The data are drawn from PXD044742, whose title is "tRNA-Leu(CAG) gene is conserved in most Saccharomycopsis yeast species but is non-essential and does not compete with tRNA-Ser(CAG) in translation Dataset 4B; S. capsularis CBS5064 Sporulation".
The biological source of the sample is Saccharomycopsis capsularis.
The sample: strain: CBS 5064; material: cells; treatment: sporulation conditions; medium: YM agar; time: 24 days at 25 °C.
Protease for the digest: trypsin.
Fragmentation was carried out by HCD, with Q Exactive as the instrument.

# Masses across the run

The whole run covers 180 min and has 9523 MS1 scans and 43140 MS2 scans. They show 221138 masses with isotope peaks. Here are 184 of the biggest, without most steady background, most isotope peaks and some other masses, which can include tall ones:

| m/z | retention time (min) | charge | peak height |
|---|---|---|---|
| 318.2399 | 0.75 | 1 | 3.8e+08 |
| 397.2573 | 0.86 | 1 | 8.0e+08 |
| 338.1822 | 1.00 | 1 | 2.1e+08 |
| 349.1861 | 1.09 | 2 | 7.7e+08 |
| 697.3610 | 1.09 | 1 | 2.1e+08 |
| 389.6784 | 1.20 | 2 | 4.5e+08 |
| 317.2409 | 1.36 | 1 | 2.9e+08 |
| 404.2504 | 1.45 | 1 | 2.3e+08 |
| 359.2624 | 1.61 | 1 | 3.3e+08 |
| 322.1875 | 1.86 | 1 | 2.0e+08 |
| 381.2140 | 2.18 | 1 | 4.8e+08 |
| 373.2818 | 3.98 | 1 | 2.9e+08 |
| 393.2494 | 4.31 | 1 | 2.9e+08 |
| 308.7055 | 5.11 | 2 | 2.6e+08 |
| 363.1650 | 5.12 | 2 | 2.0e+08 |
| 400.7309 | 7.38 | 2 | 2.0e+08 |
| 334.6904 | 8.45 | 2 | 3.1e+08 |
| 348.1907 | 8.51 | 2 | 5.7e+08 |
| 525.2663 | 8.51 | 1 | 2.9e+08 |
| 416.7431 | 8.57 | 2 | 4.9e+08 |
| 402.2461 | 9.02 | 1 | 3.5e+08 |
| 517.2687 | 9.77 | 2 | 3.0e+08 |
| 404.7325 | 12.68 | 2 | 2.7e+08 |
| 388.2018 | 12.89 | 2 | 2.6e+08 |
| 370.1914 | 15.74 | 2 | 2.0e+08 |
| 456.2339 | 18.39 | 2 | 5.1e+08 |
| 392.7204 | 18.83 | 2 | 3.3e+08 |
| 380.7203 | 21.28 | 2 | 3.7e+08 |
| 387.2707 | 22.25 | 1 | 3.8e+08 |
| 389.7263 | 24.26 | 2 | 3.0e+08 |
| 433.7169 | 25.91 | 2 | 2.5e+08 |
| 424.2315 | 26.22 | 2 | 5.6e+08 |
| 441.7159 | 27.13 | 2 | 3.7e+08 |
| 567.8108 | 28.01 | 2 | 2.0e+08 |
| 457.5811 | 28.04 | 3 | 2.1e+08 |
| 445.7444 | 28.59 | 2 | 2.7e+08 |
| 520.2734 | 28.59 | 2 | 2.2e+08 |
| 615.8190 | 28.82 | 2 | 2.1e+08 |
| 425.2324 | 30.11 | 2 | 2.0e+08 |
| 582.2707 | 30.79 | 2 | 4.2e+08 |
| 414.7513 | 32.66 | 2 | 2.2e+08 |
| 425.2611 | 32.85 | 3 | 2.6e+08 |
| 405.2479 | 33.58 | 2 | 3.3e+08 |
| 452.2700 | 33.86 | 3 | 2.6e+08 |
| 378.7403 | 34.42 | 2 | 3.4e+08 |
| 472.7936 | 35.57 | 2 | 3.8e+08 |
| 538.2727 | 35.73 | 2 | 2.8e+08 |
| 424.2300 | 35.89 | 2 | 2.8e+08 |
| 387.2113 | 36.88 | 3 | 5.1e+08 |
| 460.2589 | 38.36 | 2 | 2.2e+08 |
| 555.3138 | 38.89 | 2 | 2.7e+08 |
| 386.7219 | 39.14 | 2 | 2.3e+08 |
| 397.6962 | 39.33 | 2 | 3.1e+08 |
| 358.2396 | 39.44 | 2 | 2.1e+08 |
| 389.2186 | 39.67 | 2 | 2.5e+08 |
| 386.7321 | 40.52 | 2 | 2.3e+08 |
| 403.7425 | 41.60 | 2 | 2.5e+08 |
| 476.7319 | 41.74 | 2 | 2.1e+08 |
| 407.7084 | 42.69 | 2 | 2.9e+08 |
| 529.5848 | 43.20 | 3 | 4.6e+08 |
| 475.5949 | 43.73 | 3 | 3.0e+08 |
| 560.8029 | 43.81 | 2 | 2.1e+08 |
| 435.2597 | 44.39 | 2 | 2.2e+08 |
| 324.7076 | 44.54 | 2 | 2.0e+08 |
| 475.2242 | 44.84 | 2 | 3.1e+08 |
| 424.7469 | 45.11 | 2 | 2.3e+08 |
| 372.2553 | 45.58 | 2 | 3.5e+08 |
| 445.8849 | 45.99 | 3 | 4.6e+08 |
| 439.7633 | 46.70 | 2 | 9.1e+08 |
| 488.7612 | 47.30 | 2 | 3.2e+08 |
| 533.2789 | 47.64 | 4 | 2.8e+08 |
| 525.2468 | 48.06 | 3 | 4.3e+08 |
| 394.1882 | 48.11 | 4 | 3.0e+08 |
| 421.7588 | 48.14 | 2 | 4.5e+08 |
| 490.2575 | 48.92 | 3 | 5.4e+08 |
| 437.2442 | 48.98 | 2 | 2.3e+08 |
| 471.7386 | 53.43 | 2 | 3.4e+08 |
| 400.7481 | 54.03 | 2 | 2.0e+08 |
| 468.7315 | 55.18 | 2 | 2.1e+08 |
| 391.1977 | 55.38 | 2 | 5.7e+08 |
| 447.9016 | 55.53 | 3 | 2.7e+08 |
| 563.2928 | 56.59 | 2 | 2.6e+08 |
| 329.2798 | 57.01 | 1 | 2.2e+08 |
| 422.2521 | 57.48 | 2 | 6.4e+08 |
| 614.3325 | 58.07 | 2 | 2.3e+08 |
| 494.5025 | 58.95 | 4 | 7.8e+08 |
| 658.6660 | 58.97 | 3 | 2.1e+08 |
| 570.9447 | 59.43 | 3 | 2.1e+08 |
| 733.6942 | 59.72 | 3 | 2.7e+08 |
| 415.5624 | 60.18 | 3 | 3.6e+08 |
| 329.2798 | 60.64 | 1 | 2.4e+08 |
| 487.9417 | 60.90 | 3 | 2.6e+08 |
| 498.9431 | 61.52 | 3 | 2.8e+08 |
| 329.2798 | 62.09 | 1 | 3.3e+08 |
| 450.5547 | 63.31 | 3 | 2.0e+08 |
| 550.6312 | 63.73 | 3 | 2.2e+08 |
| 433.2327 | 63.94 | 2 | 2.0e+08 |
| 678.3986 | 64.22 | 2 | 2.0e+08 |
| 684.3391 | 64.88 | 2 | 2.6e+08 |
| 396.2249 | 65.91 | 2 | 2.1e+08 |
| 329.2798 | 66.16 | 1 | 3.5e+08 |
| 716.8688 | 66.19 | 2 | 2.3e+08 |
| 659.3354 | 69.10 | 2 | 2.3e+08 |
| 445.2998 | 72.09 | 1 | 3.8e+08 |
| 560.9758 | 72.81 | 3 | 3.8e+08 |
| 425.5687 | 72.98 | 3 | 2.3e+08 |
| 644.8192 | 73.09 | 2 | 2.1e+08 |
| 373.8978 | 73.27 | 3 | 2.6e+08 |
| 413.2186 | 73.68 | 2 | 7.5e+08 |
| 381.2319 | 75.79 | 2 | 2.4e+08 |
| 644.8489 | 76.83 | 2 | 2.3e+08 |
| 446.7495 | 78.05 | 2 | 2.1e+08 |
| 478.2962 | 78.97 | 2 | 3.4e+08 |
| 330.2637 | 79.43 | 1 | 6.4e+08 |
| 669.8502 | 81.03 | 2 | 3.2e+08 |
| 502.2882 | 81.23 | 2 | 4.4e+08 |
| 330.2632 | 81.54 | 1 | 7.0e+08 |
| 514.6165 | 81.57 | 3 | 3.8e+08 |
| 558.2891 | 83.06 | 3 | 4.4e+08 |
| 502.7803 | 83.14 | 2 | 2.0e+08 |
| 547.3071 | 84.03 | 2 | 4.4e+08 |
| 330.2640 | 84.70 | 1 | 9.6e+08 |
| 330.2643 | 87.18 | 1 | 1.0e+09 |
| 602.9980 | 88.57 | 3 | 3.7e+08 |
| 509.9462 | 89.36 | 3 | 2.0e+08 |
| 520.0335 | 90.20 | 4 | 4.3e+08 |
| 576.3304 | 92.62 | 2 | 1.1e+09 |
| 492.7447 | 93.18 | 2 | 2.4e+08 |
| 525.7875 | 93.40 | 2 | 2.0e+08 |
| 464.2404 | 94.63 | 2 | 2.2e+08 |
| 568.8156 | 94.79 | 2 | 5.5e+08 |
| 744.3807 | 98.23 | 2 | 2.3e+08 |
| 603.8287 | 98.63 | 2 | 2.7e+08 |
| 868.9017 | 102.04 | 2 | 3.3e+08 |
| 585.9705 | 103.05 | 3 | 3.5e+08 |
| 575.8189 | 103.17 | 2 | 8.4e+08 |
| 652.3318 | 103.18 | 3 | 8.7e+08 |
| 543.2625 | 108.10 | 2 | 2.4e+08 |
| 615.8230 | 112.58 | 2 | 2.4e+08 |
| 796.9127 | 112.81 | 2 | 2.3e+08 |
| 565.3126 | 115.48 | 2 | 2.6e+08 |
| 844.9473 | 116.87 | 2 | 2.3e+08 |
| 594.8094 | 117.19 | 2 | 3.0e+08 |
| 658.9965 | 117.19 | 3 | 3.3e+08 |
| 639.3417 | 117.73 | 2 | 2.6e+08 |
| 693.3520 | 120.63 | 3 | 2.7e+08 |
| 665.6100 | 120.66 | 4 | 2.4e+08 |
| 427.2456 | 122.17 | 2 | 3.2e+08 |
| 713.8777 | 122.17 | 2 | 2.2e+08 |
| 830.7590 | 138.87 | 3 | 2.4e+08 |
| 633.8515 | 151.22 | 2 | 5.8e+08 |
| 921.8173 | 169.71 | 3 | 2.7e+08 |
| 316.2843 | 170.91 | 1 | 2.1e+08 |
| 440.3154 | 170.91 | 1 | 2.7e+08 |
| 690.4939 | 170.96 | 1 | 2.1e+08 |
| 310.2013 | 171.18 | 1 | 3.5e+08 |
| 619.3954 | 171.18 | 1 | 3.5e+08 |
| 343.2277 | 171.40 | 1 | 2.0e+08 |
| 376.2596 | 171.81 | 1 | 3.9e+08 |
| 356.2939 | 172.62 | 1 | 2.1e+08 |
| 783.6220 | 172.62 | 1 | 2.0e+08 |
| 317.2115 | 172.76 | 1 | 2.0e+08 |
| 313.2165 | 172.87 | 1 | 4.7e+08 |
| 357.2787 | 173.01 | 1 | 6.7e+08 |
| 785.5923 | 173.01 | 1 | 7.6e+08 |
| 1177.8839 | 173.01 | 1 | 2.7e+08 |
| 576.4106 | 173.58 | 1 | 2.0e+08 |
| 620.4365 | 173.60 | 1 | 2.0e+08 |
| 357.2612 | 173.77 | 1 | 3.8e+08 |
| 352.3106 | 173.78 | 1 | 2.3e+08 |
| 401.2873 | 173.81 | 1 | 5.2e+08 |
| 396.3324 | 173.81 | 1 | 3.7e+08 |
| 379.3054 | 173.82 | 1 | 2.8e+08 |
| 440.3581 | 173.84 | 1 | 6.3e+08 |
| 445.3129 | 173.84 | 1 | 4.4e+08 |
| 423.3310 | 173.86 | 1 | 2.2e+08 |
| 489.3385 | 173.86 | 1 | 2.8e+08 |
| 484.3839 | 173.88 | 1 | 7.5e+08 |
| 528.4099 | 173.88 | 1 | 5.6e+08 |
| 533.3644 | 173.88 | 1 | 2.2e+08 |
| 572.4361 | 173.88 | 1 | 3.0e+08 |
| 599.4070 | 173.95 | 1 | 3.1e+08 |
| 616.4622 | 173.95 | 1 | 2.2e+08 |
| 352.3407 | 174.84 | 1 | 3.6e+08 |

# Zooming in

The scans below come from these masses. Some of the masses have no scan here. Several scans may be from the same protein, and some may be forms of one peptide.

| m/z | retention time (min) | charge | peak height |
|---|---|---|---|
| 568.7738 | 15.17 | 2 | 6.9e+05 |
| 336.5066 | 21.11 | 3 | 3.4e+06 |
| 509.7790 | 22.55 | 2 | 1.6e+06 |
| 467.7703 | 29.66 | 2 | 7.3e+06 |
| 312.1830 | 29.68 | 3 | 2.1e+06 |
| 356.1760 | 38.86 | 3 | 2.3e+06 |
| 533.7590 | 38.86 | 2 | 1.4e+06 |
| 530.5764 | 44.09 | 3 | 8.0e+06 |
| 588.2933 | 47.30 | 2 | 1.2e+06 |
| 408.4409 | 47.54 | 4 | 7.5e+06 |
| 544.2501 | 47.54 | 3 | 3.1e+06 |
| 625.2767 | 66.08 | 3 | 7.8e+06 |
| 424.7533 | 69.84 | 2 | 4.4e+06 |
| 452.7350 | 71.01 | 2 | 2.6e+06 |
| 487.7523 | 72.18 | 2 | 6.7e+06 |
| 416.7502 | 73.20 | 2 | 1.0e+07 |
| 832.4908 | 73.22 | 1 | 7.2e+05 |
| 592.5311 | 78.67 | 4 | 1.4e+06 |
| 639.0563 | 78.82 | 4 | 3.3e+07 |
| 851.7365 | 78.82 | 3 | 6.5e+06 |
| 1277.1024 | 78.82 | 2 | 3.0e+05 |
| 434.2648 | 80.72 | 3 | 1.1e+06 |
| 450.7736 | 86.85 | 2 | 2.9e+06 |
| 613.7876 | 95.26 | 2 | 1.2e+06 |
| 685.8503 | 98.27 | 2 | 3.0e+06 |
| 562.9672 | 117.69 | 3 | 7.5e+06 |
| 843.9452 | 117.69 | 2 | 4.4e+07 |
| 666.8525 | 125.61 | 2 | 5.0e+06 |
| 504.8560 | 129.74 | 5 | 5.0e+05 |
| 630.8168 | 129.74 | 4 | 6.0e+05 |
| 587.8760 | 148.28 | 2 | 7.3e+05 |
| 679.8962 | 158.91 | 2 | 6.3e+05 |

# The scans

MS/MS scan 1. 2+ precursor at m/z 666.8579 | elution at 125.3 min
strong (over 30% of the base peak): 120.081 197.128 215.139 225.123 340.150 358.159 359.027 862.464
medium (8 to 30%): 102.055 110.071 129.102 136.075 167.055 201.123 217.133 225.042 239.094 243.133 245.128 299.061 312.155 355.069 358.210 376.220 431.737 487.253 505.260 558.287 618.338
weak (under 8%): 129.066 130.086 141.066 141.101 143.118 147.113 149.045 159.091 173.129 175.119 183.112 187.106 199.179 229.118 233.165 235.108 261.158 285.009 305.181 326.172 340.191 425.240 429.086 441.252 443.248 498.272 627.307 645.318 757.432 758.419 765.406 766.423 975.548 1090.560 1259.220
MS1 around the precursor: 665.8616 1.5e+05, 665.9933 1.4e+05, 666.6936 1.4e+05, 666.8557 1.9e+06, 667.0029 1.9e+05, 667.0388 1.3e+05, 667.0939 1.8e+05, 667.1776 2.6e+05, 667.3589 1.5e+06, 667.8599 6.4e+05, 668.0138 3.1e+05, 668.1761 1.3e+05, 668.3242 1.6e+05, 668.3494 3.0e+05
Peak assignments:
y(1)+ +K: 147.11
y(3)+ +SA: 305.18
y(4)+ +A: 376.22
y(5)+ +E: 505.26
y(6)+ +I: 618.34
y(7)+ +F: 765.41
y(8)+ +P: 862.46
y(8)++: 431.74
y(9)+ +I: 975.55
b(2)+ +EL: 243.13
b(3)+ +N[Deamidated]: 358.16
y(1)-H2O+: 129.10
y(1)-NH3+: 130.09
y(2)-NH3+: 201.12
y(4)-H2O+: 358.21
y(5)-H2O+: 487.25
b(2)-H2O+: 225.12
b(3)-H2O+: 340.15
a(1)+: 102.06
a(2)+: 215.14
int PF-CO: 217.13
int LN[Deamidated]: 229.12
int FI-CO: 233.17
int PF: 245.13
int FI: 261.16
int N[Deamidated]IP: 326.17
int PFIEA: 558.29
int PFIEAS: 645.32
F immonium: 120.08
Top hit: ELN[Deamidated]IPFIEASAK (confidence 0.90)
From: Ras-related protein SEC4 (DASC09_018550, A0AAV5QJ68, Saccharomycopsis crataegensis)

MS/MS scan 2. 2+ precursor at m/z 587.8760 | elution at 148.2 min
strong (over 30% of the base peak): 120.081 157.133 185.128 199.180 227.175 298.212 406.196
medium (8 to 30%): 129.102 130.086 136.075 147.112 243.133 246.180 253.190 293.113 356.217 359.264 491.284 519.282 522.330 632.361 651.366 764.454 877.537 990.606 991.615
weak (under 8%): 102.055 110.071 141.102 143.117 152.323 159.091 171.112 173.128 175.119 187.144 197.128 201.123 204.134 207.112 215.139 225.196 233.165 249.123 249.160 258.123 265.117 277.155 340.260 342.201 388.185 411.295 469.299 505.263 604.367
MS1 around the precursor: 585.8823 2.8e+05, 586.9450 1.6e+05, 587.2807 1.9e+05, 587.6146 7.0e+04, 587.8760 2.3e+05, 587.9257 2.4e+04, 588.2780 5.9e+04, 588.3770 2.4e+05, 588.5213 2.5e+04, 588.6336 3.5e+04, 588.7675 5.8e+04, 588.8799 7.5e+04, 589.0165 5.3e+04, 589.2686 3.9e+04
Peak assignments:
y(1)+ +K: 147.11
y(2)+ +V: 246.18
y(3)+ +I: 359.26
y(4)+ +Y: 522.33
y(5)+ +E: 651.37
y(6)+ +L: 764.45
y(7)+ +L: 877.54
b(2)+ +AL: 185.13
b(3)+ +I: 298.21
b(4)+ +L: 411.30
y(1)-H2O+: 129.10
y(1)-NH3+: 130.09
a(2)+: 157.13
int LI-CO: 199.18
int LE-CO: 215.14
int LI: 227.18
int LE: 243.13
int YI-CO: 249.16
int EY-CO: 265.12
int YI: 277.16
int EY: 293.11
int LIL: 340.26
int LLE: 356.22
int LEY-H2O: 388.19
int LEY: 406.20
int ILLE: 469.30
int EYIV: 505.26
int LLEY: 519.28
E immonium: 102.06
Y immonium: 136.08
Top hit: ALILLEYIVK (confidence 0.99)
From: Ent3 protein (DASC09_011480, A0AAV5QI43, Saccharomycopsis crataegensis)

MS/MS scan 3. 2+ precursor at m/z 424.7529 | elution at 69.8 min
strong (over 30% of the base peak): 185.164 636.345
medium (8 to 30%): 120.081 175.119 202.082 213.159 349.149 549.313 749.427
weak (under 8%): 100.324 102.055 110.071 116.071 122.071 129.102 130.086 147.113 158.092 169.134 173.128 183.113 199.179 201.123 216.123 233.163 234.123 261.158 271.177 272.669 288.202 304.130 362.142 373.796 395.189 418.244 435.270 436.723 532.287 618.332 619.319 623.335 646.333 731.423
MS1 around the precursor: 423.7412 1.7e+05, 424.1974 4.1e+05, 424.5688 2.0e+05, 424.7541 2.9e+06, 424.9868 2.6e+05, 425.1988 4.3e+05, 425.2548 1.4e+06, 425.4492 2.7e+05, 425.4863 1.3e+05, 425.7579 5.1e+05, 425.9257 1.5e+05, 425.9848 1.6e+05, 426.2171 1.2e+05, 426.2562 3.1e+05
Peak assignments:
y(1)+ +R: 175.12
y(2)+ +L: 288.20
y(3)+ +F: 435.27
y(4)+ +N: 549.31
y(5)+ +S: 636.35
y(6)+ +L: 749.43
b(2)+ +VL: 213.16
y(1)-NH3+: 158.09
y(2)-NH3+: 271.18
y(3)-NH3+: 418.24
y(4)-NH3+: 532.29
y(5)-H2O+: 618.33
y(5)-NH3+: 619.32
y(6)-H2O+: 731.42
a(2)+: 185.16
int LS-CO: 173.13
int LS-H2O: 183.11
int LS: 201.12
int SN: 202.08
int FL-CO: 233.16
int FL: 261.16
int SNF: 349.15
F immonium: 120.08
Top hit: VLSNFLR (confidence 0.99)
From: Proteasome core particle subunit alpha 6 (DASC09_039890, A0AAV5QPP7, Saccharomycopsis crataegensis)

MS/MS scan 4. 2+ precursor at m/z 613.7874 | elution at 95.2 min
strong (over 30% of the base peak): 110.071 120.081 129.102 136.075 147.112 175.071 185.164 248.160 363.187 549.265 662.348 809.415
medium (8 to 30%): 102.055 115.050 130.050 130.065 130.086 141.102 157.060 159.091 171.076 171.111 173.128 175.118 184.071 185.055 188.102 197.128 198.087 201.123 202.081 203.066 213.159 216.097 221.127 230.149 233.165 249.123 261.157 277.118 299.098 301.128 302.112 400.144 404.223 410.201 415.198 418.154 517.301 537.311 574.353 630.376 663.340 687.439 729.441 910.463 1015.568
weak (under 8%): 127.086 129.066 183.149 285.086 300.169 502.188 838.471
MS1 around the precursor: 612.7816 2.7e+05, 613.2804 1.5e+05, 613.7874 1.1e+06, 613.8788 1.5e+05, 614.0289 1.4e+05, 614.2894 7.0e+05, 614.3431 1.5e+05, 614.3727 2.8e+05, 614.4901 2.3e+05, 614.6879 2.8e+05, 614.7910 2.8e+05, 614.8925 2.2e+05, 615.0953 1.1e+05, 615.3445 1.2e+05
Peak assignments:
y(1)+ +K: 147.11
y(2)+ +T: 248.16
y(3)+ +D: 363.19
y(4)+ +W: 549.27
y(5)+ +L: 662.35
y(6)+ +F: 809.42
y(7)+ +T: 910.46
b(2)+ +DS: 203.07
b(4)+ +NT: 418.15
y(1)-H2O+: 129.10
y(1)-NH3+: 130.09
y(2)-H2O+: 230.15
b(2)-H2O+: 185.06
b(3)-H2O+: 299.10
b(4)-H2O+: 400.14
a(2)+: 175.07
int SN-H2O: 184.07
int NT-CO: 188.10
int NT-H2O: 198.09
int SN: 202.08
int NT: 216.10
int TF-CO: 221.13
int FL-CO: 233.17
int TF: 249.12
int FL: 261.16
int LW: 300.17
int WD: 302.11
int LWD: 415.20
F immonium: 120.08
W immonium: 159.09
Top hit: DSNTFLWDTK (confidence 0.99)
From: Protein transport protein SEC31 (DASC09_040240, A0AAV5QPM1, Saccharomycopsis crataegensis)

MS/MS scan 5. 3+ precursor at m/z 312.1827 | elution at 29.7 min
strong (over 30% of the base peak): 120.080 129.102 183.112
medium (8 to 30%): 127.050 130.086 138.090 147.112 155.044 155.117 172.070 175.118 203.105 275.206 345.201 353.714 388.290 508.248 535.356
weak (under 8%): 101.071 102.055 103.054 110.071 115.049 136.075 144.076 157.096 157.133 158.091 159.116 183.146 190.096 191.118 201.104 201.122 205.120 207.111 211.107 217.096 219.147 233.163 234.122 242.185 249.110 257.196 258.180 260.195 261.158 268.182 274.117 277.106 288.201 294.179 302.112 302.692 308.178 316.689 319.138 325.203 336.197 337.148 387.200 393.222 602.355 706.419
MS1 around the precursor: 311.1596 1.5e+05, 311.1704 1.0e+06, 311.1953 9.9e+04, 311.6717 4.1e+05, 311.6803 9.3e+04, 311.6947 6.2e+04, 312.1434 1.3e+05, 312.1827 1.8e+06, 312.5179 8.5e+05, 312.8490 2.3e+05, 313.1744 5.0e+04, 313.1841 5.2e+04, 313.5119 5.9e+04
Peak assignments:
y(1)+ +K: 147.11
y(2)+ +K: 275.21
y(3)+ +I: 388.29
y(4)+ +F: 535.36
y(4)++: 268.18
y(5)++ +N: 325.20
y(6)+ +G: 706.42
y(6)++: 353.71
y(1)-H2O+: 129.10
y(1)-NH3+: 130.09
y(2)-H2O+: 257.20
y(2)-NH3+: 258.18
y(5)-NH3++: 316.69
y(6)-NH3++: 345.20
b(2)-H2O+: 211.11
a(1)+: 102.06
a(2)+: 201.12
int GNF: 319.14
F immonium: 120.08
Top hit: EVGNFIKK (confidence 0.98)
From: Translation elongation factor 1-alpha (A9QGY8, Saccharomycopsis capsularis)

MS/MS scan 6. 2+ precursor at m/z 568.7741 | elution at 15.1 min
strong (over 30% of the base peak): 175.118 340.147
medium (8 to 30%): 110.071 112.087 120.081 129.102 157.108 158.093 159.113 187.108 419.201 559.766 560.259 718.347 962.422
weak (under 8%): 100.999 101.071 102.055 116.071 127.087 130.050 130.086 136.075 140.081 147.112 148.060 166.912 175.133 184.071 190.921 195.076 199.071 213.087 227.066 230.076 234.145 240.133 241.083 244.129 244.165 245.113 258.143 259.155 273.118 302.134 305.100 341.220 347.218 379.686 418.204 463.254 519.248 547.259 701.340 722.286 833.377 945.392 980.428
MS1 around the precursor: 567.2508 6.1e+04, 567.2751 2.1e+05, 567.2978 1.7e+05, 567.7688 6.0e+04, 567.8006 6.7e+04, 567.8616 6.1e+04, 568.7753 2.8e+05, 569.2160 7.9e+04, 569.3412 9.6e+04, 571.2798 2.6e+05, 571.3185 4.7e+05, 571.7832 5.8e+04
Peak assignments:
y(1)+ +R: 175.12
y(4)+ +GAD: 418.20
y(5)+ +T: 519.25
y(7)+ +AQ: 718.35
y(8)+ +D: 833.38
y(9)+ +F: 980.43
b(3)+ +RFD: 419.20
b(9)+: 962.42
y(1)-H2O+: 157.11
y(1)-NH3+: 158.09
y(2)-NH3+: 273.12
b(6)-H2O+: 701.34
b(7)-H2O++: 379.69
b(9)-NH3+: 945.39
prec-H2O++: 559.77
prec-NH3++: 560.26
Q immonium: 101.07
R-NH3 immonium: 112.09
F immonium: 120.08
Top hit: RFDAQTGADR (confidence 0.90)
From: 26S proteasome regulatory subunit 6B homolog (DASC09_022600, A0AAV5QKA2, Saccharomycopsis crataegensis)

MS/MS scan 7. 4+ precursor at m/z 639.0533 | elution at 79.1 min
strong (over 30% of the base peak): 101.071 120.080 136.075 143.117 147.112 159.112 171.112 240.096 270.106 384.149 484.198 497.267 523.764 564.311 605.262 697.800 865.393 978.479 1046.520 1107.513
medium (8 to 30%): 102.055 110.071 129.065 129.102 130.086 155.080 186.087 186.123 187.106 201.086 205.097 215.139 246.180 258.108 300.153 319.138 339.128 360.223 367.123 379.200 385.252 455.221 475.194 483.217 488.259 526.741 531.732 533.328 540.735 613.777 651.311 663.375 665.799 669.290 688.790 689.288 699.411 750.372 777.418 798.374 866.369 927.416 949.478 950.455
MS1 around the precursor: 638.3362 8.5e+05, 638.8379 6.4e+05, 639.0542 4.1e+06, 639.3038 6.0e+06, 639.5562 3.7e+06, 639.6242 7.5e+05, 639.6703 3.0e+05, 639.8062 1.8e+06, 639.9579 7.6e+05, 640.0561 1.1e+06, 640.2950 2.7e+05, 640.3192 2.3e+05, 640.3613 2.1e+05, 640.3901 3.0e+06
Peak assignments:
y(1)+ +K: 147.11
y(2)+ +V: 246.18
y(3)+ +N: 360.22
y(5)+ +GF: 564.31
y(6)+ +V: 663.38
y(7)+ +N: 777.42
y(9)+ +GD: 949.48
y(10)+ +P: 1046.52
y(10)++: 523.76
b(2)+ +SV: 187.11
b(8)++: 484.20
b(9)++ +L: 540.74
b(10)++ +E: 605.26
b(11)++ +Q: 669.29
b(12)++ +G: 697.80
y(1)-H2O+: 129.10
y(1)-NH3+: 130.09
b(8)-H2O++: 475.19
b(9)-H2O++: 531.73
b(12)-H2O++: 688.79
b(12)-NH3++: 689.29
a(2)+: 159.11
int GL-CO: 143.12
int PG: 155.08
int GL: 171.11
int QG: 186.09
int GF: 205.10
int TL: 215.14
int EQ-H2O: 240.10
int EQ: 258.11
int PGD: 270.11
int GFN: 319.14
int PGDN: 384.15
int PGDNV: 483.22
Q immonium: 101.07
E immonium: 102.06
H immonium: 110.07
F immonium: 120.08
Top hit: SVEM[Oxidation]HHETLEQGLPGDNVGFNVK (confidence 0.98)
From: Translation elongation factor 1-alpha (A9QGY8, Saccharomycopsis capsularis)

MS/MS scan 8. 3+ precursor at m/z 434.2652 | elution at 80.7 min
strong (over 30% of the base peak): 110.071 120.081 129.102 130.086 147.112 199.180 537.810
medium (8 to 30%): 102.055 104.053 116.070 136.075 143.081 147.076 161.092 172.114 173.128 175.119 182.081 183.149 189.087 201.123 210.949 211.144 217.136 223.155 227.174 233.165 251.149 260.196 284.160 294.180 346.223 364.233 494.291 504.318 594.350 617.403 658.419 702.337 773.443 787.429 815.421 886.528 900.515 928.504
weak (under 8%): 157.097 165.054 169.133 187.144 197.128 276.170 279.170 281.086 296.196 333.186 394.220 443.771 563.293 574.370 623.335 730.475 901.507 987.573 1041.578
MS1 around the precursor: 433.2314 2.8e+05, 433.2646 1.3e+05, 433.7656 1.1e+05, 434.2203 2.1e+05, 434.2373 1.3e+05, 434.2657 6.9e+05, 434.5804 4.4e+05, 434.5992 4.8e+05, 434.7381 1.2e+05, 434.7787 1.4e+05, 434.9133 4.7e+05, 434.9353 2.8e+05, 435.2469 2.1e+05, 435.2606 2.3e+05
Peak assignments:
y(1)+ +K: 147.11
y(2)+ +L: 260.20
y(3)++ +L: 187.14
y(5)+ +RE: 658.42
y(6)+ +D: 773.44
y(7)+ +L: 886.53
y(7)++: 443.77
y(8)+ +T: 987.57
y(8)++: 494.29
y(9)++ +S: 537.81
y(10)++ +L: 594.35
b(2)+ +IL: 227.17
b(8)+: 928.50
b(9)+ +L: 1041.58
y(1)-H2O+: 129.10
y(1)-NH3+: 130.09
b(3)-H2O+: 296.20
a(2)+: 199.18
a(8)+: 900.52
E immonium: 102.06
Top hit: ILSTLDRELLK (confidence 0.99)
From: 26S proteasome regulatory subunit 6B homolog (DASC09_022600, A0AAV5QKA2, Saccharomycopsis crataegensis)

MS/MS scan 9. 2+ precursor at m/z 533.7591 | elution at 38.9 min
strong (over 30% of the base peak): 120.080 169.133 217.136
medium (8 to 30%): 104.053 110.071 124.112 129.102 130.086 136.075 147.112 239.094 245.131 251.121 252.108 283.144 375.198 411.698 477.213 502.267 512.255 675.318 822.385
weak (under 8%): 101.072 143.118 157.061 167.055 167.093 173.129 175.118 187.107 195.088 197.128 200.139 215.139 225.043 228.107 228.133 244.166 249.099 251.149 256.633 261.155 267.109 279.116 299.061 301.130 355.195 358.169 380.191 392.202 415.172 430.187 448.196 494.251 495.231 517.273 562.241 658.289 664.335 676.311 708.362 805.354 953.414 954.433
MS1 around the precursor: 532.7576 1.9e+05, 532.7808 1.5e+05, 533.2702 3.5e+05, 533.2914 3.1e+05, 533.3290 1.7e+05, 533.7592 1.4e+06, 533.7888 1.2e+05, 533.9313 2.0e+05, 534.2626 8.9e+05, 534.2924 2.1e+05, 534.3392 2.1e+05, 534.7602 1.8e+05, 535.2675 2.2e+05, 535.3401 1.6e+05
Peak assignments:
y(1)+ +K: 147.11
y(2)+ +N: 261.16
y(3)+ +N: 375.20
y(4)+ +H: 512.26
y(4)++: 256.63
y(5)+ +Y: 675.32
y(6)+ +F: 822.39
y(6)++: 411.70
y(7)+ +M: 953.41
y(7)++: 477.21
b(2)+ +LM: 245.13
b(3)+ +F: 392.20
y(1)-H2O+: 129.10
y(1)-NH3+: 130.09
y(3)-NH3+: 358.17
y(4)-NH3+: 495.23
y(5)-NH3+: 658.29
y(6)-NH3+: 805.35
a(2)+: 217.14
int MF-CO: 251.12
int HN: 252.11
int MF: 279.12
int YH: 301.13
int YHN: 415.17
int FYH: 448.20
int FYHN: 562.24
M immonium: 104.05
H immonium: 110.07
F immonium: 120.08
Y immonium: 136.08
Top hit: LMFYHNNK (confidence 0.99)
From: Dolichyl-phosphate-mannose--protein mannosyltransferase (DASC09_024970, A0AAV5QK49, Saccharomycopsis crataegensis)

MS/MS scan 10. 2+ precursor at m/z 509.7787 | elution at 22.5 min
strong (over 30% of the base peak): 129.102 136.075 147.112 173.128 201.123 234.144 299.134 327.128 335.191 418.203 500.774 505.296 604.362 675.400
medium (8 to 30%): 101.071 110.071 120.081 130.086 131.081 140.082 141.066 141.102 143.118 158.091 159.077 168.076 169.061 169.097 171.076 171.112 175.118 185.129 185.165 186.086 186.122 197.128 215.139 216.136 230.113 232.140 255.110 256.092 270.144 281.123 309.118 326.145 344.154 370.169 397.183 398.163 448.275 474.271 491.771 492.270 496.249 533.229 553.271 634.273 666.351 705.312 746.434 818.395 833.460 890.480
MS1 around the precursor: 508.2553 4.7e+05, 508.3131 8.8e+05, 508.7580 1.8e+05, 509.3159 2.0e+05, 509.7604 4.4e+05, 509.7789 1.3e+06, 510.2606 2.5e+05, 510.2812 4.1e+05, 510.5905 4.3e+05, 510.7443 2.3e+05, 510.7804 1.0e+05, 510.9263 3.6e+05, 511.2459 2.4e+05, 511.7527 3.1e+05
Peak assignments:
y(1)+ +K: 147.11
y(2)+ +S: 234.14
y(3)+ +T: 335.19
y(4)+ +L: 448.28
y(5)+ +G: 505.30
y(6)+ +V: 604.36
y(7)+ +A: 675.40
y(8)+ +A: 746.43
y(9)+ +S: 833.46
y(10)+ +G: 890.48
b(2)+ +QG: 186.09
b(4)+ +SA: 344.15
y(1)-H2O+: 129.10
y(1)-NH3+: 130.09
y(2)-H2O+: 216.14
b(2)-H2O+: 168.08
b(2)-NH3+: 169.06
b(3)-H2O+: 255.11
b(3)-NH3+: 256.09
b(4)-H2O+: 326.15
b(4)-NH3+: 327.13
b(5)-H2O+: 397.18
b(5)-NH3+: 398.16
b(6)-H2O+: 496.25
b(7)-H2O+: 553.27
b(8)-H2O+: 666.35
a(1)+: 101.07
a(2)+: 158.09
prec-H2O++: 500.77
int SA-CO: 131.08
int SA-H2O: 141.07
int AV-CO: 143.12
int SA: 159.08
int AV: 171.11
int LT-H2O: 197.13
int LT: 215.14
int SAA: 230.11
Top hit: QGSAAVGLTSK (confidence 0.99)
From: Proteasome core particle subunit alpha 6 (DASC09_039890, A0AAV5QPP7, Saccharomycopsis crataegensis)

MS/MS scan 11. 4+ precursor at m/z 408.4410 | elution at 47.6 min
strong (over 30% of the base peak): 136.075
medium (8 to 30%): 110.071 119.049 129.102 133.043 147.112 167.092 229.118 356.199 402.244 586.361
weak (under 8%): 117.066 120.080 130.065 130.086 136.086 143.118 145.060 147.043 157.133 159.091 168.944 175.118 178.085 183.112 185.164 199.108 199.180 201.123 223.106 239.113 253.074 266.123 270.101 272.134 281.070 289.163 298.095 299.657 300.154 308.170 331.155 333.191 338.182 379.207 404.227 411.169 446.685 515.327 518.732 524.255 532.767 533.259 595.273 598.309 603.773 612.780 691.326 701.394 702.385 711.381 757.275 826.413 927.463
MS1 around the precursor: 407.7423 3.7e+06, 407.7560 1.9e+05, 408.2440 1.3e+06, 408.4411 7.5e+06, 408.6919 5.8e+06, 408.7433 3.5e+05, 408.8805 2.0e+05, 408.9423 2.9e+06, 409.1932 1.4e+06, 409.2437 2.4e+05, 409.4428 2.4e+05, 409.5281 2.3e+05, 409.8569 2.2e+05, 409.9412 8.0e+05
Peak assignments:
y(1)+ +K: 147.11
y(2)+ +W: 333.19
y(3)+ +A: 404.23
y(4)+ +H[Carbamidomethyl]: 598.31
y(4)++: 299.66
y(5)++ +L: 356.20
y(6)+ +D: 826.41
y(7)+ +T: 927.46
y(8)++ +H: 532.77
y(9)++ +C[Carbamidomethyl]: 612.78
y(1)-H2O+: 129.10
y(1)-NH3+: 130.09
y(8)-NH3++: 524.26
y(9)-H2O++: 603.77
a(2)+: 223.11
int SG-CO: 117.07
int SG: 145.06
int DL-CO: 201.12
int DL: 229.12
int HT: 239.11
int H[Carbamidomethyl]A: 266.12
int C[Carbamidomethyl]H-CO: 270.10
int C[Carbamidomethyl]H: 298.10
int LH[Carbamidomethyl]: 308.17
int LH[Carbamidomethyl]A: 379.21
H immonium: 110.07
C(cam) immonium: 133.04
Y immonium: 136.08
W immonium: 159.09
Top hit: YSGVC[Carbamidomethyl]HTDLH[Carbamidomethyl]AWK (confidence 0.90)
From: alcohol dehydrogenase (DASC09_031580, A0AAV5QNU6, Saccharomycopsis crataegensis)

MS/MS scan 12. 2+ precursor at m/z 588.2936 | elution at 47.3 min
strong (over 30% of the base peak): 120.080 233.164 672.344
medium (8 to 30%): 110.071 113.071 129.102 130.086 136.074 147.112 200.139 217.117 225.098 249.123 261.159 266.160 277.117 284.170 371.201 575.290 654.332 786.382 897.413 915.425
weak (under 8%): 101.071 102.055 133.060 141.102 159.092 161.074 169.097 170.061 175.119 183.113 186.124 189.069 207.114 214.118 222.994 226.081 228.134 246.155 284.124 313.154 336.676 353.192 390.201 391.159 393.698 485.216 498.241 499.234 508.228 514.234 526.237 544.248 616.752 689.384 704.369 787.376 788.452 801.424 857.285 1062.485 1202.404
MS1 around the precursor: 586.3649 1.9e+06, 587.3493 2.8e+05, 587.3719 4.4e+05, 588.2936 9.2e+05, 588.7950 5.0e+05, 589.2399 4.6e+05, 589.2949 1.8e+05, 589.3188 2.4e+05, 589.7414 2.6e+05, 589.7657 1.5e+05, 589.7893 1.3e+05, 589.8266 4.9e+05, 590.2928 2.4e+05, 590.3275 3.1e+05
Peak assignments: none made
Top hit: not identified

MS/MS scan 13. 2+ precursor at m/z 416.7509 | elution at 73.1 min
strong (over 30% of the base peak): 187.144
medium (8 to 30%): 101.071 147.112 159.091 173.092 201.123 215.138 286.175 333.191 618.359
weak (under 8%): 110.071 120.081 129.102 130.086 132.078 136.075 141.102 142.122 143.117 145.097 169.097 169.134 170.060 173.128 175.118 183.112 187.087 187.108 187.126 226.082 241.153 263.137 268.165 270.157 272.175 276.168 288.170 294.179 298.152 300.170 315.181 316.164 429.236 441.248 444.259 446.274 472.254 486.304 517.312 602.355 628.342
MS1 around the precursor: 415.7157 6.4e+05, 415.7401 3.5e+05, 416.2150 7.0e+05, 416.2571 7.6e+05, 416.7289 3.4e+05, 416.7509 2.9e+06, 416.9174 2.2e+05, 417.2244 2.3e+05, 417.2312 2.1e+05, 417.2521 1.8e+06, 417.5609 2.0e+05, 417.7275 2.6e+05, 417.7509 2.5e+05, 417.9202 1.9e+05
Peak assignments:
y(1)+ +K: 147.11
y(2)+ +W: 333.19
y(3)+ +L: 446.27
y(4)+ +A: 517.31
y(5)+ +T: 618.36
b(2)+ +TI: 215.14
y(1)-H2O+: 129.10
y(1)-NH3+: 130.09
y(2)-H2O+: 315.18
y(2)-NH3+: 316.16
a(2)+: 187.14
int TA-CO: 145.10
int TA: 173.09
int ITA-H2O: 268.17
int LW-CO: 272.18
int ITA: 286.18
int LW: 300.17
int TALW: 472.25
W immonium: 159.09
Top hit: TITALWK (confidence 0.90)
From: methylmalonate-semialdehyde dehydrogenase (CoA acylating) (DASC09_012000, A0AAV5QHM7, Saccharomycopsis crataegensis)

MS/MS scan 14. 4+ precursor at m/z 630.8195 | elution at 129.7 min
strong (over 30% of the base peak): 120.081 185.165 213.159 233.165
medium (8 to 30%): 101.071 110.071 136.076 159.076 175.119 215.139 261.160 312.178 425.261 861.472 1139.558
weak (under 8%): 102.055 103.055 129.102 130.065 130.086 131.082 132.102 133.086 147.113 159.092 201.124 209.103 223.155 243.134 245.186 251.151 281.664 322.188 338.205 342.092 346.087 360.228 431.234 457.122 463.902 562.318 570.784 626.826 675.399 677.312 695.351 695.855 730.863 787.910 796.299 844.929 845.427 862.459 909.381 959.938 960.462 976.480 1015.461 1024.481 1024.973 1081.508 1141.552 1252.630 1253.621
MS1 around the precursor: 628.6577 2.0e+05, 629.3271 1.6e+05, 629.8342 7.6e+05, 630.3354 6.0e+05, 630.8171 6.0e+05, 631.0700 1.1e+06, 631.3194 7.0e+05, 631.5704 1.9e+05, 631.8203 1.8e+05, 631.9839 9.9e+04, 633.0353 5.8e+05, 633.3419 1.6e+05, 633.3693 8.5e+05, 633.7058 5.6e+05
Peak assignments:
y(1)+ +R: 175.12
y(2)+ +H: 312.18
y(3)+ +I: 425.26
y(4)+ +H: 562.32
y(4)++: 281.66
y(5)+ +L: 675.40
y(5)++: 338.21
y(7)+ +GE: 861.47
y(7)++: 431.23
y(8)+ +D: 976.48
y(9)+ +Y: 1139.56
y(10)+ +I: 1252.63
y(10)++: 626.83
y(11)++ +H: 695.35
y(11)+++: 463.90
y(12)++ +A: 730.86
y(14)++ +DI: 844.93
y(16)++ +DD: 959.94
y(17)++ +E: 1024.48
b(2)+ +VL: 213.16
b(3)+ +F: 360.23
y(17)-H2O++: 1015.46
a(2)+: 185.17
int AH: 209.10
int LE-CO: 215.14
int HI-CO: 223.16
int LF-CO: 233.17
int LE: 243.13
int HI: 251.15
int LF: 261.16
int IAH: 322.19
int DDD: 346.09
E immonium: 102.06
H immonium: 110.07
F immonium: 120.08
Y immonium: 136.08
y(11)++ isotope: 695.86
y(14)++ isotope: 845.43
Top hit: VLFLEDDDIAHIYDGELHIHR (confidence 0.99)
From: glutamine--fructose-6-phosphate transaminase (isomerizing) (DASC09_026500, A0AAV5QLC1, Saccharomycopsis crataegensis)

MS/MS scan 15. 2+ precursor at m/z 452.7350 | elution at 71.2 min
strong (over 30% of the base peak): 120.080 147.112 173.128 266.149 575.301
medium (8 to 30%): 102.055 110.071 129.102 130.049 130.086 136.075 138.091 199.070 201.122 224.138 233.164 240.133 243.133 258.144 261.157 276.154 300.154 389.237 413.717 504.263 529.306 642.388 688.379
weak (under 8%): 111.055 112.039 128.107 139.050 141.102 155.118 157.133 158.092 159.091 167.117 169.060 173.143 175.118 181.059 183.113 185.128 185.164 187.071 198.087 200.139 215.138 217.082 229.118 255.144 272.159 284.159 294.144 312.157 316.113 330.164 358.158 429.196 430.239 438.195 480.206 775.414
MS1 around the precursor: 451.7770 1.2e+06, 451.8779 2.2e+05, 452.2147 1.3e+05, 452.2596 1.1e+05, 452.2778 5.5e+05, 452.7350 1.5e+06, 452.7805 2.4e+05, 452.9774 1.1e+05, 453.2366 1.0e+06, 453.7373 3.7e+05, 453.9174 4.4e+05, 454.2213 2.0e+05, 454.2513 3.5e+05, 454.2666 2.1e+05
Peak assignments:
y(1)+ +K: 147.11
y(2)+ +E: 276.15
y(3)+ +L: 389.24
y(4)+ +D: 504.26
y(5)+ +A: 575.30
y(6)+ +I: 688.38
y(7)+ +S: 775.41
b(1)+ +[Acetyl]-S: 130.05
b(2)+ +S: 217.08
b(3)+ +I: 330.16
y(1)-H2O+: 129.10
y(1)-NH3+: 130.09
y(2)-H2O+: 258.14
b(2)-H2O+: 199.07
b(3)-H2O+: 312.16
a(1)+: 102.06
int SIA: 272.16
int IAD: 300.15
int DLE: 358.16
int ADLE: 429.20
Top hit: [Acetyl]-SSIADLEK (confidence 0.99)
From: Translation elongation factor 1 subunit beta (DASC09_054280, A0AAV5QT53, Saccharomycopsis crataegensis)

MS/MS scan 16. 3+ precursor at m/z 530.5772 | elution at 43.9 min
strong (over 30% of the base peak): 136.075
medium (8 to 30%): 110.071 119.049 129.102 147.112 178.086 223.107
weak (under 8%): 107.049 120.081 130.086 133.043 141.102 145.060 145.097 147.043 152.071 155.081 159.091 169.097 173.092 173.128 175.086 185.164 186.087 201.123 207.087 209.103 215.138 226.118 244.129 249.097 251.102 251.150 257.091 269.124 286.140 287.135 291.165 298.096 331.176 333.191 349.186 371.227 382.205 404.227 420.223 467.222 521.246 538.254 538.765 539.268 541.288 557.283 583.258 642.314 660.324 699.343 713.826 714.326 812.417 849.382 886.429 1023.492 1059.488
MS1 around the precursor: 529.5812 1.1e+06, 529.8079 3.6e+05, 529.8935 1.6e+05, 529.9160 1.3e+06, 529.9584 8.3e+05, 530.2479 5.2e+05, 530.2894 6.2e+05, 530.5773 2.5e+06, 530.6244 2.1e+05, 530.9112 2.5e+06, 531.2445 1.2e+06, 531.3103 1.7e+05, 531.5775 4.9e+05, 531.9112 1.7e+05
Peak assignments:
y(1)+ +K: 147.11
y(2)+ +W[Oxidation]: 349.19
y(3)+ +A: 420.22
y(4)+ +H: 557.28
y(7)+ +TDL: 886.43
y(8)+ +H: 1023.49
y(12)++: 713.83
b(2)+ +YS: 251.10
y(1)-H2O+: 129.10
y(1)-NH3+: 130.09
y(2)-H2O+: 331.18
y(4)-H2O+: 539.27
y(9)-H2O++: 583.26
a(2)+: 223.11
int SG: 145.06
int HA: 209.10
int SGV-H2O: 226.12
int SGV: 244.13
int LH: 251.15
int C[Carbamidomethyl]H: 298.10
int HTDL: 467.22
H immonium: 110.07
C(cam) immonium: 133.04
Y immonium: 136.08
W immonium: 159.09
y(12)++ isotope: 714.33
Top hit: YSGVC[Carbamidomethyl]HTDLHAW[Oxidation]K (confidence 0.45) / YSGVC[Carbamidomethyl]HTDLH[Oxidation]AWK (confidence 0.25)
From: alcohol dehydrogenase (DASC09_031580, A0AAV5QNU6, Saccharomycopsis crataegensis), if the peptide is right

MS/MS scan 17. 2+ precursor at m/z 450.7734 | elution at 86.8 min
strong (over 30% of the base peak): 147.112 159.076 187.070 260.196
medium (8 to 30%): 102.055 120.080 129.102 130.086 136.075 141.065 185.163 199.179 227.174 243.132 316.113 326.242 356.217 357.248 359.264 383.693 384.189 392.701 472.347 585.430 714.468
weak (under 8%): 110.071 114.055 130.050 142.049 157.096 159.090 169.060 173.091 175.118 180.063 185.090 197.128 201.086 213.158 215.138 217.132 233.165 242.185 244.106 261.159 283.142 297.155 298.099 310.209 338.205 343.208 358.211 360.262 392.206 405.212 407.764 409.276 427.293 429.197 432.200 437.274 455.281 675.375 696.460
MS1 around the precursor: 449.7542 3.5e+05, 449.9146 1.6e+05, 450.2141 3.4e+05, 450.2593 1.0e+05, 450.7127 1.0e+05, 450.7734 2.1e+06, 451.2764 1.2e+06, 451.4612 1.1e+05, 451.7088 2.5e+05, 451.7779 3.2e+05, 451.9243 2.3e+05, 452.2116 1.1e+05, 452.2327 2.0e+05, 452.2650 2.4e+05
Peak assignments:
y(1)+ +K: 147.11
y(2)+ +L: 260.20
y(3)+ +V: 359.26
y(4)+ +L: 472.35
y(5)+ +L: 585.43
y(6)+ +E: 714.47
b(2)+ +DA: 187.07
b(3)+ +E: 316.11
b(4)+ +L: 429.20
y(1)-H2O+: 129.10
y(1)-NH3+: 130.09
y(2)-H2O+: 242.19
y(6)-H2O+: 696.46
b(2)-H2O+: 169.06
b(3)-H2O+: 298.10
a(2)+: 159.08
int AE-CO: 173.09
int LV-CO: 185.16
int LL-CO: 199.18
int AE: 201.09
int LV: 213.16
int EL-CO: 215.14
int LL: 227.17
int EL: 243.13
int LLV: 326.24
int ELL-H2O: 338.21
int ELL: 356.22
int ELLV: 455.28
E immonium: 102.06
Top hit: DAELLVLK (confidence 0.99)
From: Proteasome core particle subunit alpha 5 (DASC09_014000, A0AAV5QGL2, Saccharomycopsis crataegensis)

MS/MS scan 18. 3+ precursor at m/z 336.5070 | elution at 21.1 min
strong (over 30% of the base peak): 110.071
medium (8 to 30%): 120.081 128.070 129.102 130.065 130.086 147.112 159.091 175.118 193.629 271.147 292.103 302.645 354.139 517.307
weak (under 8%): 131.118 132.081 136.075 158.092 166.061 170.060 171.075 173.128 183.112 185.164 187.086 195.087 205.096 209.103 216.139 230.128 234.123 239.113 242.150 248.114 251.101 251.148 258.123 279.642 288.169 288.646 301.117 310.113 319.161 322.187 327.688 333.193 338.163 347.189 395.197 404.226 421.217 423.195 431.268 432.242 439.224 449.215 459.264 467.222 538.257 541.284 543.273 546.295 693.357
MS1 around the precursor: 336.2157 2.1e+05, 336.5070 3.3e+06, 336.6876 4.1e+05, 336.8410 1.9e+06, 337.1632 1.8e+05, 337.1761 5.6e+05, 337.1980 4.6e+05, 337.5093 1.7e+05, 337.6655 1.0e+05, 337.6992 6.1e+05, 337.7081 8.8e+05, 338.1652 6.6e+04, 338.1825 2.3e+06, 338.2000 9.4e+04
Against scan 11, this peptide measures about 623.24 Da lighter. Recurring here: that scan's y(1)+, y(2)+ and y(3)+.
Peak assignments:
y(1)+ +K: 147.11
y(2)+ +W: 333.19
y(3)+ +A: 404.23
y(4)+ +H: 541.28
y(4)++: 271.15
y(5)++ +L: 327.69
b(2)+ +HT: 239.11
b(3)+ +D: 354.14
b(4)+ +L: 467.22
b(5)++ +H: 302.65
b(6)++ +A: 338.16
y(1)-H2O+: 129.10
y(1)-NH3+: 130.09
b(4)-H2O+: 449.22
int HA: 209.10
int AW-CO: 230.13
int LH: 251.15
int AW: 258.12
int LHA: 322.19
H immonium: 110.07
W immonium: 159.09
Top hit: HTDLHAWK (confidence 0.99)
From: alcohol dehydrogenase (DASC09_031580, A0AAV5QNU6, Saccharomycopsis crataegensis)

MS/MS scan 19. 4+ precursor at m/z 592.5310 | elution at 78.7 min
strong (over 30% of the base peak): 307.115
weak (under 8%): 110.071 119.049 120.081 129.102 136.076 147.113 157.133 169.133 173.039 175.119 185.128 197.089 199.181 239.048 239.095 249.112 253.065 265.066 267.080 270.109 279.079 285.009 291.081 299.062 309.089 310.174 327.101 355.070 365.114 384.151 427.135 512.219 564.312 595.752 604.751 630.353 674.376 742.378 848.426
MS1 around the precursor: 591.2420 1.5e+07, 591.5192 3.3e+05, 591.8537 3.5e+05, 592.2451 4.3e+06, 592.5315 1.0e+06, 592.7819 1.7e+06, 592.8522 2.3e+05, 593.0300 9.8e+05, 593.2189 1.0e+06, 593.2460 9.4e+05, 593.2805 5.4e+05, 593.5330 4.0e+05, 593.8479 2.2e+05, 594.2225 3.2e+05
Peak assignments:
y(1)+ +K: 147.11
y(5)+: 564.31
b(8)++: 512.22
b(10)++ +QG: 604.75
y(1)-H2O+: 129.10
b(10)-H2O++: 595.75
H immonium: 110.07
F immonium: 120.08
Top hit: EM[Oxidation]HHETLEQGLPGDNVGFNVK (confidence 0.35) / EMHHETLEQGLP[Oxidation]GDNVGFNVK (confidence 0.10) / EMHH[Oxidation]ETLEQGLPGDNVGFNVK (confidence 0.05) / EMH[Oxidation]HETLEQGLPGDNVGFNVK (confidence 0.05)
From: Translation elongation factor 1-alpha (A9QGY8, Saccharomycopsis capsularis), if the peptide is right

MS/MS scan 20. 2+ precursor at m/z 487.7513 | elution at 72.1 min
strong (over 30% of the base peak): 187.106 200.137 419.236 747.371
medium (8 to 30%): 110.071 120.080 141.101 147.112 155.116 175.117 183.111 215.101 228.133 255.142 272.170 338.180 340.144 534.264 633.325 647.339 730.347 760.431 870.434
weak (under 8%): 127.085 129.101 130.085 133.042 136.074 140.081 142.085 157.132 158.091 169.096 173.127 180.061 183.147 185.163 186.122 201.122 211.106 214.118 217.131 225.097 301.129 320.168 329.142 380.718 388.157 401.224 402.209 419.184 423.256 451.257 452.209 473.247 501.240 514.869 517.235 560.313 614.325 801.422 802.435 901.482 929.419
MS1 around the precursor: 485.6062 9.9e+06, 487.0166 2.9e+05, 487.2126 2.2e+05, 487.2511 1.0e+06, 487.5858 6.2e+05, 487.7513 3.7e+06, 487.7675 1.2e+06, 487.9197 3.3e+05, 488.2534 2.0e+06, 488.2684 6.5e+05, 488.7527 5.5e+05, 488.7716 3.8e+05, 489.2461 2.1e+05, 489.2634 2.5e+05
Peak assignments:
y(1)+ +R: 175.12
y(2)+ +P: 272.17
y(3)+ +F: 419.24
y(4)+ +D: 534.26
y(5)+ +V: 633.33
y(6)+ +N: 747.37
b(2)+ +NI: 228.13
y(1)-NH3+: 158.09
y(2)-NH3+: 255.14
y(3)-H2O+: 401.22
y(3)-NH3+: 402.21
y(4)-NH3+: 517.24
y(6)-NH3+: 730.35
b(2)-NH3+: 211.11
a(2)+: 200.14
int NV-CO: 186.12
int VD-CO: 187.11
int NV: 214.12
int VD: 215.10
int NVD: 329.14
F immonium: 120.08
Top hit: NINVDFPR (confidence 0.90)
From: glutamine--fructose-6-phosphate transaminase (isomerizing) (DASC09_026500, A0AAV5QLC1, Saccharomycopsis crataegensis)

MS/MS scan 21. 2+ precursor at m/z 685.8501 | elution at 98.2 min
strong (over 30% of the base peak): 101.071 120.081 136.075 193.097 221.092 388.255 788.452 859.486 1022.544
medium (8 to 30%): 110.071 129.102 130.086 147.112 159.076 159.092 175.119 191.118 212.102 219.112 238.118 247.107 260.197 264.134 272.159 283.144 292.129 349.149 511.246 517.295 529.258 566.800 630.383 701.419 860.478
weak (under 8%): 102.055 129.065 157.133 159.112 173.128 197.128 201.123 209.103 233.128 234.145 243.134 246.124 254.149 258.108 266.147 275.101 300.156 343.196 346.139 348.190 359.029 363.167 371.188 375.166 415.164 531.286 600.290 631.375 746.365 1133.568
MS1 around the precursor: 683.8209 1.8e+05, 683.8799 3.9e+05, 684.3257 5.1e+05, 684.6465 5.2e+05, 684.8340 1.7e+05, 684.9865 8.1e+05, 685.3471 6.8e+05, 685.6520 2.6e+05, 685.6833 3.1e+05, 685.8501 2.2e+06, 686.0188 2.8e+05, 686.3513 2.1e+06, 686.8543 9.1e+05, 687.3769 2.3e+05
Peak assignments:
y(1)+ +K: 147.11
y(2)+ +L: 260.20
y(4)+ +GA: 388.26
y(5)+ +E: 517.30
y(6)+ +L: 630.38
y(7)+ +A: 701.42
y(8)+ +S: 788.45
y(9)+ +A: 859.49
y(10)+ +Y: 1022.54
b(2)+ +GY: 221.09
b(3)+ +Q: 349.15
y(1)-H2O+: 129.10
y(1)-NH3+: 130.09
y(11)-NH3+: 1133.57
y(11)-H2O++: 566.80
a(2)+: 193.10
int GA: 129.07
int AS: 159.08
int LE: 243.13
int SAL-H2O: 254.15
int EGA: 258.11
int YQ-CO: 264.13
int SAL: 272.16
int YQ: 292.13
int LEG: 300.16
int ASAL: 343.20
int QYA: 363.17
Q immonium: 101.07
E immonium: 102.06
Y immonium: 136.08
Top hit: GYQYASALEGALK (confidence 0.99)
From: glutamine--fructose-6-phosphate transaminase (isomerizing) (DASC09_026500, A0AAV5QLC1, Saccharomycopsis crataegensis)

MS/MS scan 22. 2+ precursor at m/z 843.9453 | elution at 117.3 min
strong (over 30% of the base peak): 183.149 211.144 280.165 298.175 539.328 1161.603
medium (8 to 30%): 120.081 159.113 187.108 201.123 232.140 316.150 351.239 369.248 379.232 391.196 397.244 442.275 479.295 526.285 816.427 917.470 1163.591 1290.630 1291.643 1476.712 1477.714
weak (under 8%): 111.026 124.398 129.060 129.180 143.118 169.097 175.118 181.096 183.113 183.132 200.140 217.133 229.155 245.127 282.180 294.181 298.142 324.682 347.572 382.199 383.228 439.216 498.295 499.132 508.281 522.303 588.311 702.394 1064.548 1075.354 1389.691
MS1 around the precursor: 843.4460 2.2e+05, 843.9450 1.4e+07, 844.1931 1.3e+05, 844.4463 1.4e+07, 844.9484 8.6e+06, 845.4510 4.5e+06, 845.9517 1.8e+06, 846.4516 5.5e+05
Peak assignments:
y(1)+ +R: 175.12
y(2)+ +G: 232.14
y(4)+ +PL: 442.28
y(5)+ +P: 539.33
y(6)+ +Y: 702.39
y(7)+ +N: 816.43
y(8)+ +T: 917.47
y(9)+ +F: 1064.55
y(10)+ +P: 1161.60
y(11)+ +E: 1290.63
y(12)+ +V: 1389.69
b(2)+ +PL: 211.14
b(3)+ +S: 298.18
b(4)+ +V: 397.24
b(5)+ +E: 526.29
y(5)-NH3+: 522.30
b(3)-H2O+: 280.17
b(4)-H2O+: 379.23
b(5)-H2O+: 508.28
a(2)+: 183.15
a(4)+: 369.25
int SV-CO: 159.11
int SV-H2O: 169.10
int LS-H2O: 183.11
int SV: 187.11
int LS: 201.12
int PF-CO: 217.13
int PF: 245.13
int SVE: 316.15
F immonium: 120.08
y(11)+ isotope: 1291.64
Top hit: PLSVEPFTNYPPLGR (confidence 0.99)
From: Translation elongation factor 1-alpha (A9QGY8, Saccharomycopsis capsularis)

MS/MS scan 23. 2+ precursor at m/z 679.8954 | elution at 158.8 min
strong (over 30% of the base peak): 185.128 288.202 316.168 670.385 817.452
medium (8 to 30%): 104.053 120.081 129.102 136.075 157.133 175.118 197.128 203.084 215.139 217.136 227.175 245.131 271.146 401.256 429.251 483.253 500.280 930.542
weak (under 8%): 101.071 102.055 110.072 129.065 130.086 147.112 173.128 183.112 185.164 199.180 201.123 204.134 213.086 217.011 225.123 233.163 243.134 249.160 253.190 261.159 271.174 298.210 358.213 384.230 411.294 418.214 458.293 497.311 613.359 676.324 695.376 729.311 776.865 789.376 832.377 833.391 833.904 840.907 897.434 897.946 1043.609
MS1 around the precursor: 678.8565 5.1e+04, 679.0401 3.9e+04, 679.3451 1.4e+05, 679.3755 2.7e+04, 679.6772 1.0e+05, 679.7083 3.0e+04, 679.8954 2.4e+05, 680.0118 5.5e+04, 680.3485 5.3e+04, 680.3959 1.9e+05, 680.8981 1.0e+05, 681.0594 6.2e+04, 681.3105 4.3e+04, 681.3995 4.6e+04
Peak assignments: none made
Top hit: unassigned

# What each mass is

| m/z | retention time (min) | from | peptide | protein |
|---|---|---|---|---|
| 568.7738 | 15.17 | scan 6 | RFDAQTGADR | 26S proteasome regulatory subunit 6B homolog (A0AAV5QKA2) |
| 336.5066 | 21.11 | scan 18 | HTDLHAWK | alcohol dehydrogenase (A0AAV5QNU6) |
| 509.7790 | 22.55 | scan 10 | QGSAAVGLTSK | Proteasome core particle subunit alpha 6 (A0AAV5QPP7) |
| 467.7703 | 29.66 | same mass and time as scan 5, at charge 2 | EVGNFIKK | Translation elongation factor 1-alpha (A9QGY8) |
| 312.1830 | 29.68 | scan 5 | EVGNFIKK | Translation elongation factor 1-alpha (A9QGY8) |
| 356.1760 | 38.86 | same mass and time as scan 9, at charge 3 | LMFYHNNK | Dolichyl-phosphate-mannose--protein mannosyltransferase (A0AAV5QK49) |
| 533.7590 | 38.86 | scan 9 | LMFYHNNK | Dolichyl-phosphate-mannose--protein mannosyltransferase (A0AAV5QK49) |
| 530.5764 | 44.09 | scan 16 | YSGVC[Carbamidomethyl]HTDLHAW[Oxidation]K (only a guess) | alcohol dehydrogenase (A0AAV5QNU6), if the peptide is right |
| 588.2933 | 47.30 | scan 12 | unknown | - |
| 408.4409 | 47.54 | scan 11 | YSGVC[Carbamidomethyl]HTDLH[Carbamidomethyl]AWK | alcohol dehydrogenase (A0AAV5QNU6) |
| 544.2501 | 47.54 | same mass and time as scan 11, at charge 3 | YSGVC[Carbamidomethyl]HTDLH[Carbamidomethyl]AWK | alcohol dehydrogenase (A0AAV5QNU6) |
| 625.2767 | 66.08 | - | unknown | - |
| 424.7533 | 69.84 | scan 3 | VLSNFLR | Proteasome core particle subunit alpha 6 (A0AAV5QPP7) |
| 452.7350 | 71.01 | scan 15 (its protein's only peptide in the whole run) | [Acetyl]-SSIADLEK | Translation elongation factor 1 subunit beta (A0AAV5QT53) (rests on one peptide) |
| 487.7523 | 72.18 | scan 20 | NINVDFPR | glutamine--fructose-6-phosphate transaminase (isomerizing) (A0AAV5QLC1) |
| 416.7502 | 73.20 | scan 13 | TITALWK | methylmalonate-semialdehyde dehydrogenase (CoA acylating) (A0AAV5QHM7) |
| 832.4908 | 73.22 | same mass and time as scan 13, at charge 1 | TITALWK | methylmalonate-semialdehyde dehydrogenase (CoA acylating) (A0AAV5QHM7) |
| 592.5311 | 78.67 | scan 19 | EM[Oxidation]HHETLEQGLPGDNVGFNVK (only a guess) | Translation elongation factor 1-alpha (A9QGY8), if the peptide is right |
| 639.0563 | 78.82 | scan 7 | SVEM[Oxidation]HHETLEQGLPGDNVGFNVK | Translation elongation factor 1-alpha (A9QGY8) |
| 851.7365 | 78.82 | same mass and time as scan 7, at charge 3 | SVEM[Oxidation]HHETLEQGLPGDNVGFNVK | Translation elongation factor 1-alpha (A9QGY8) |
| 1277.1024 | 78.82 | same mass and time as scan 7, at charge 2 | SVEM[Oxidation]HHETLEQGLPGDNVGFNVK | Translation elongation factor 1-alpha (A9QGY8) |
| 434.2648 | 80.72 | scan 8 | ILSTLDRELLK | 26S proteasome regulatory subunit 6B homolog (A0AAV5QKA2) |
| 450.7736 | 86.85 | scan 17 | DAELLVLK | Proteasome core particle subunit alpha 5 (A0AAV5QGL2) |
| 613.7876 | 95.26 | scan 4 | DSNTFLWDTK | Protein transport protein SEC31 (A0AAV5QPM1) |
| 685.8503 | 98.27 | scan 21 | GYQYASALEGALK | glutamine--fructose-6-phosphate transaminase (isomerizing) (A0AAV5QLC1) |
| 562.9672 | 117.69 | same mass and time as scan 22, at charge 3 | PLSVEPFTNYPPLGR | Translation elongation factor 1-alpha (A9QGY8) |
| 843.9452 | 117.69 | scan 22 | PLSVEPFTNYPPLGR | Translation elongation factor 1-alpha (A9QGY8) |
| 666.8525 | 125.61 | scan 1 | ELN[Deamidated]IPFIEASAK | Ras-related protein SEC4 (A0AAV5QJ68) |
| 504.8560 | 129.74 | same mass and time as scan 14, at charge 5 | VLFLEDDDIAHIYDGELHIHR | glutamine--fructose-6-phosphate transaminase (isomerizing) (A0AAV5QLC1) |
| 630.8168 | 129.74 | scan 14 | VLFLEDDDIAHIYDGELHIHR | glutamine--fructose-6-phosphate transaminase (isomerizing) (A0AAV5QLC1) |
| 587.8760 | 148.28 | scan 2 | ALILLEYIVK | Ent3 protein (A0AAV5QI43) |
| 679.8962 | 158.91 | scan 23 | unknown | - |

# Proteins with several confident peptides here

- Scans 3 and 10: 2 peptides of Proteasome core particle subunit alpha 6 (DASC09_039890, A0AAV5QPP7, Saccharomycopsis crataegensis). These scans cover residues 31-41 and 83-89 of its 261 residues.
- Scans 5, 7 and 22: 3 peptides of Translation elongation factor 1-alpha (A9QGY8, Saccharomycopsis capsularis). These scans cover residues 72-79, 190-212 and 308-322 of its 325 residues. Scan 19 may belong here too.
- Scans 6 and 8: 2 peptides of 26S proteasome regulatory subunit 6B homolog (DASC09_022600, A0AAV5QKA2, Saccharomycopsis crataegensis). These scans cover residues 117-127 and 276-285 of its 423 residues.
- Scans 11 and 18: 2 peptides of alcohol dehydrogenase (DASC09_031580, A0AAV5QNU6, Saccharomycopsis crataegensis). These scans cover residues 65-77 of its 374 residues. Scan 16 may belong here too.
- Scans 14, 20 and 21: 3 peptides of glutamine--fructose-6-phosphate transaminase (isomerizing) (DASC09_026500, A0AAV5QLC1, Saccharomycopsis crataegensis). These scans cover residues 289-309, 563-575 and 683-690 of its 699 residues.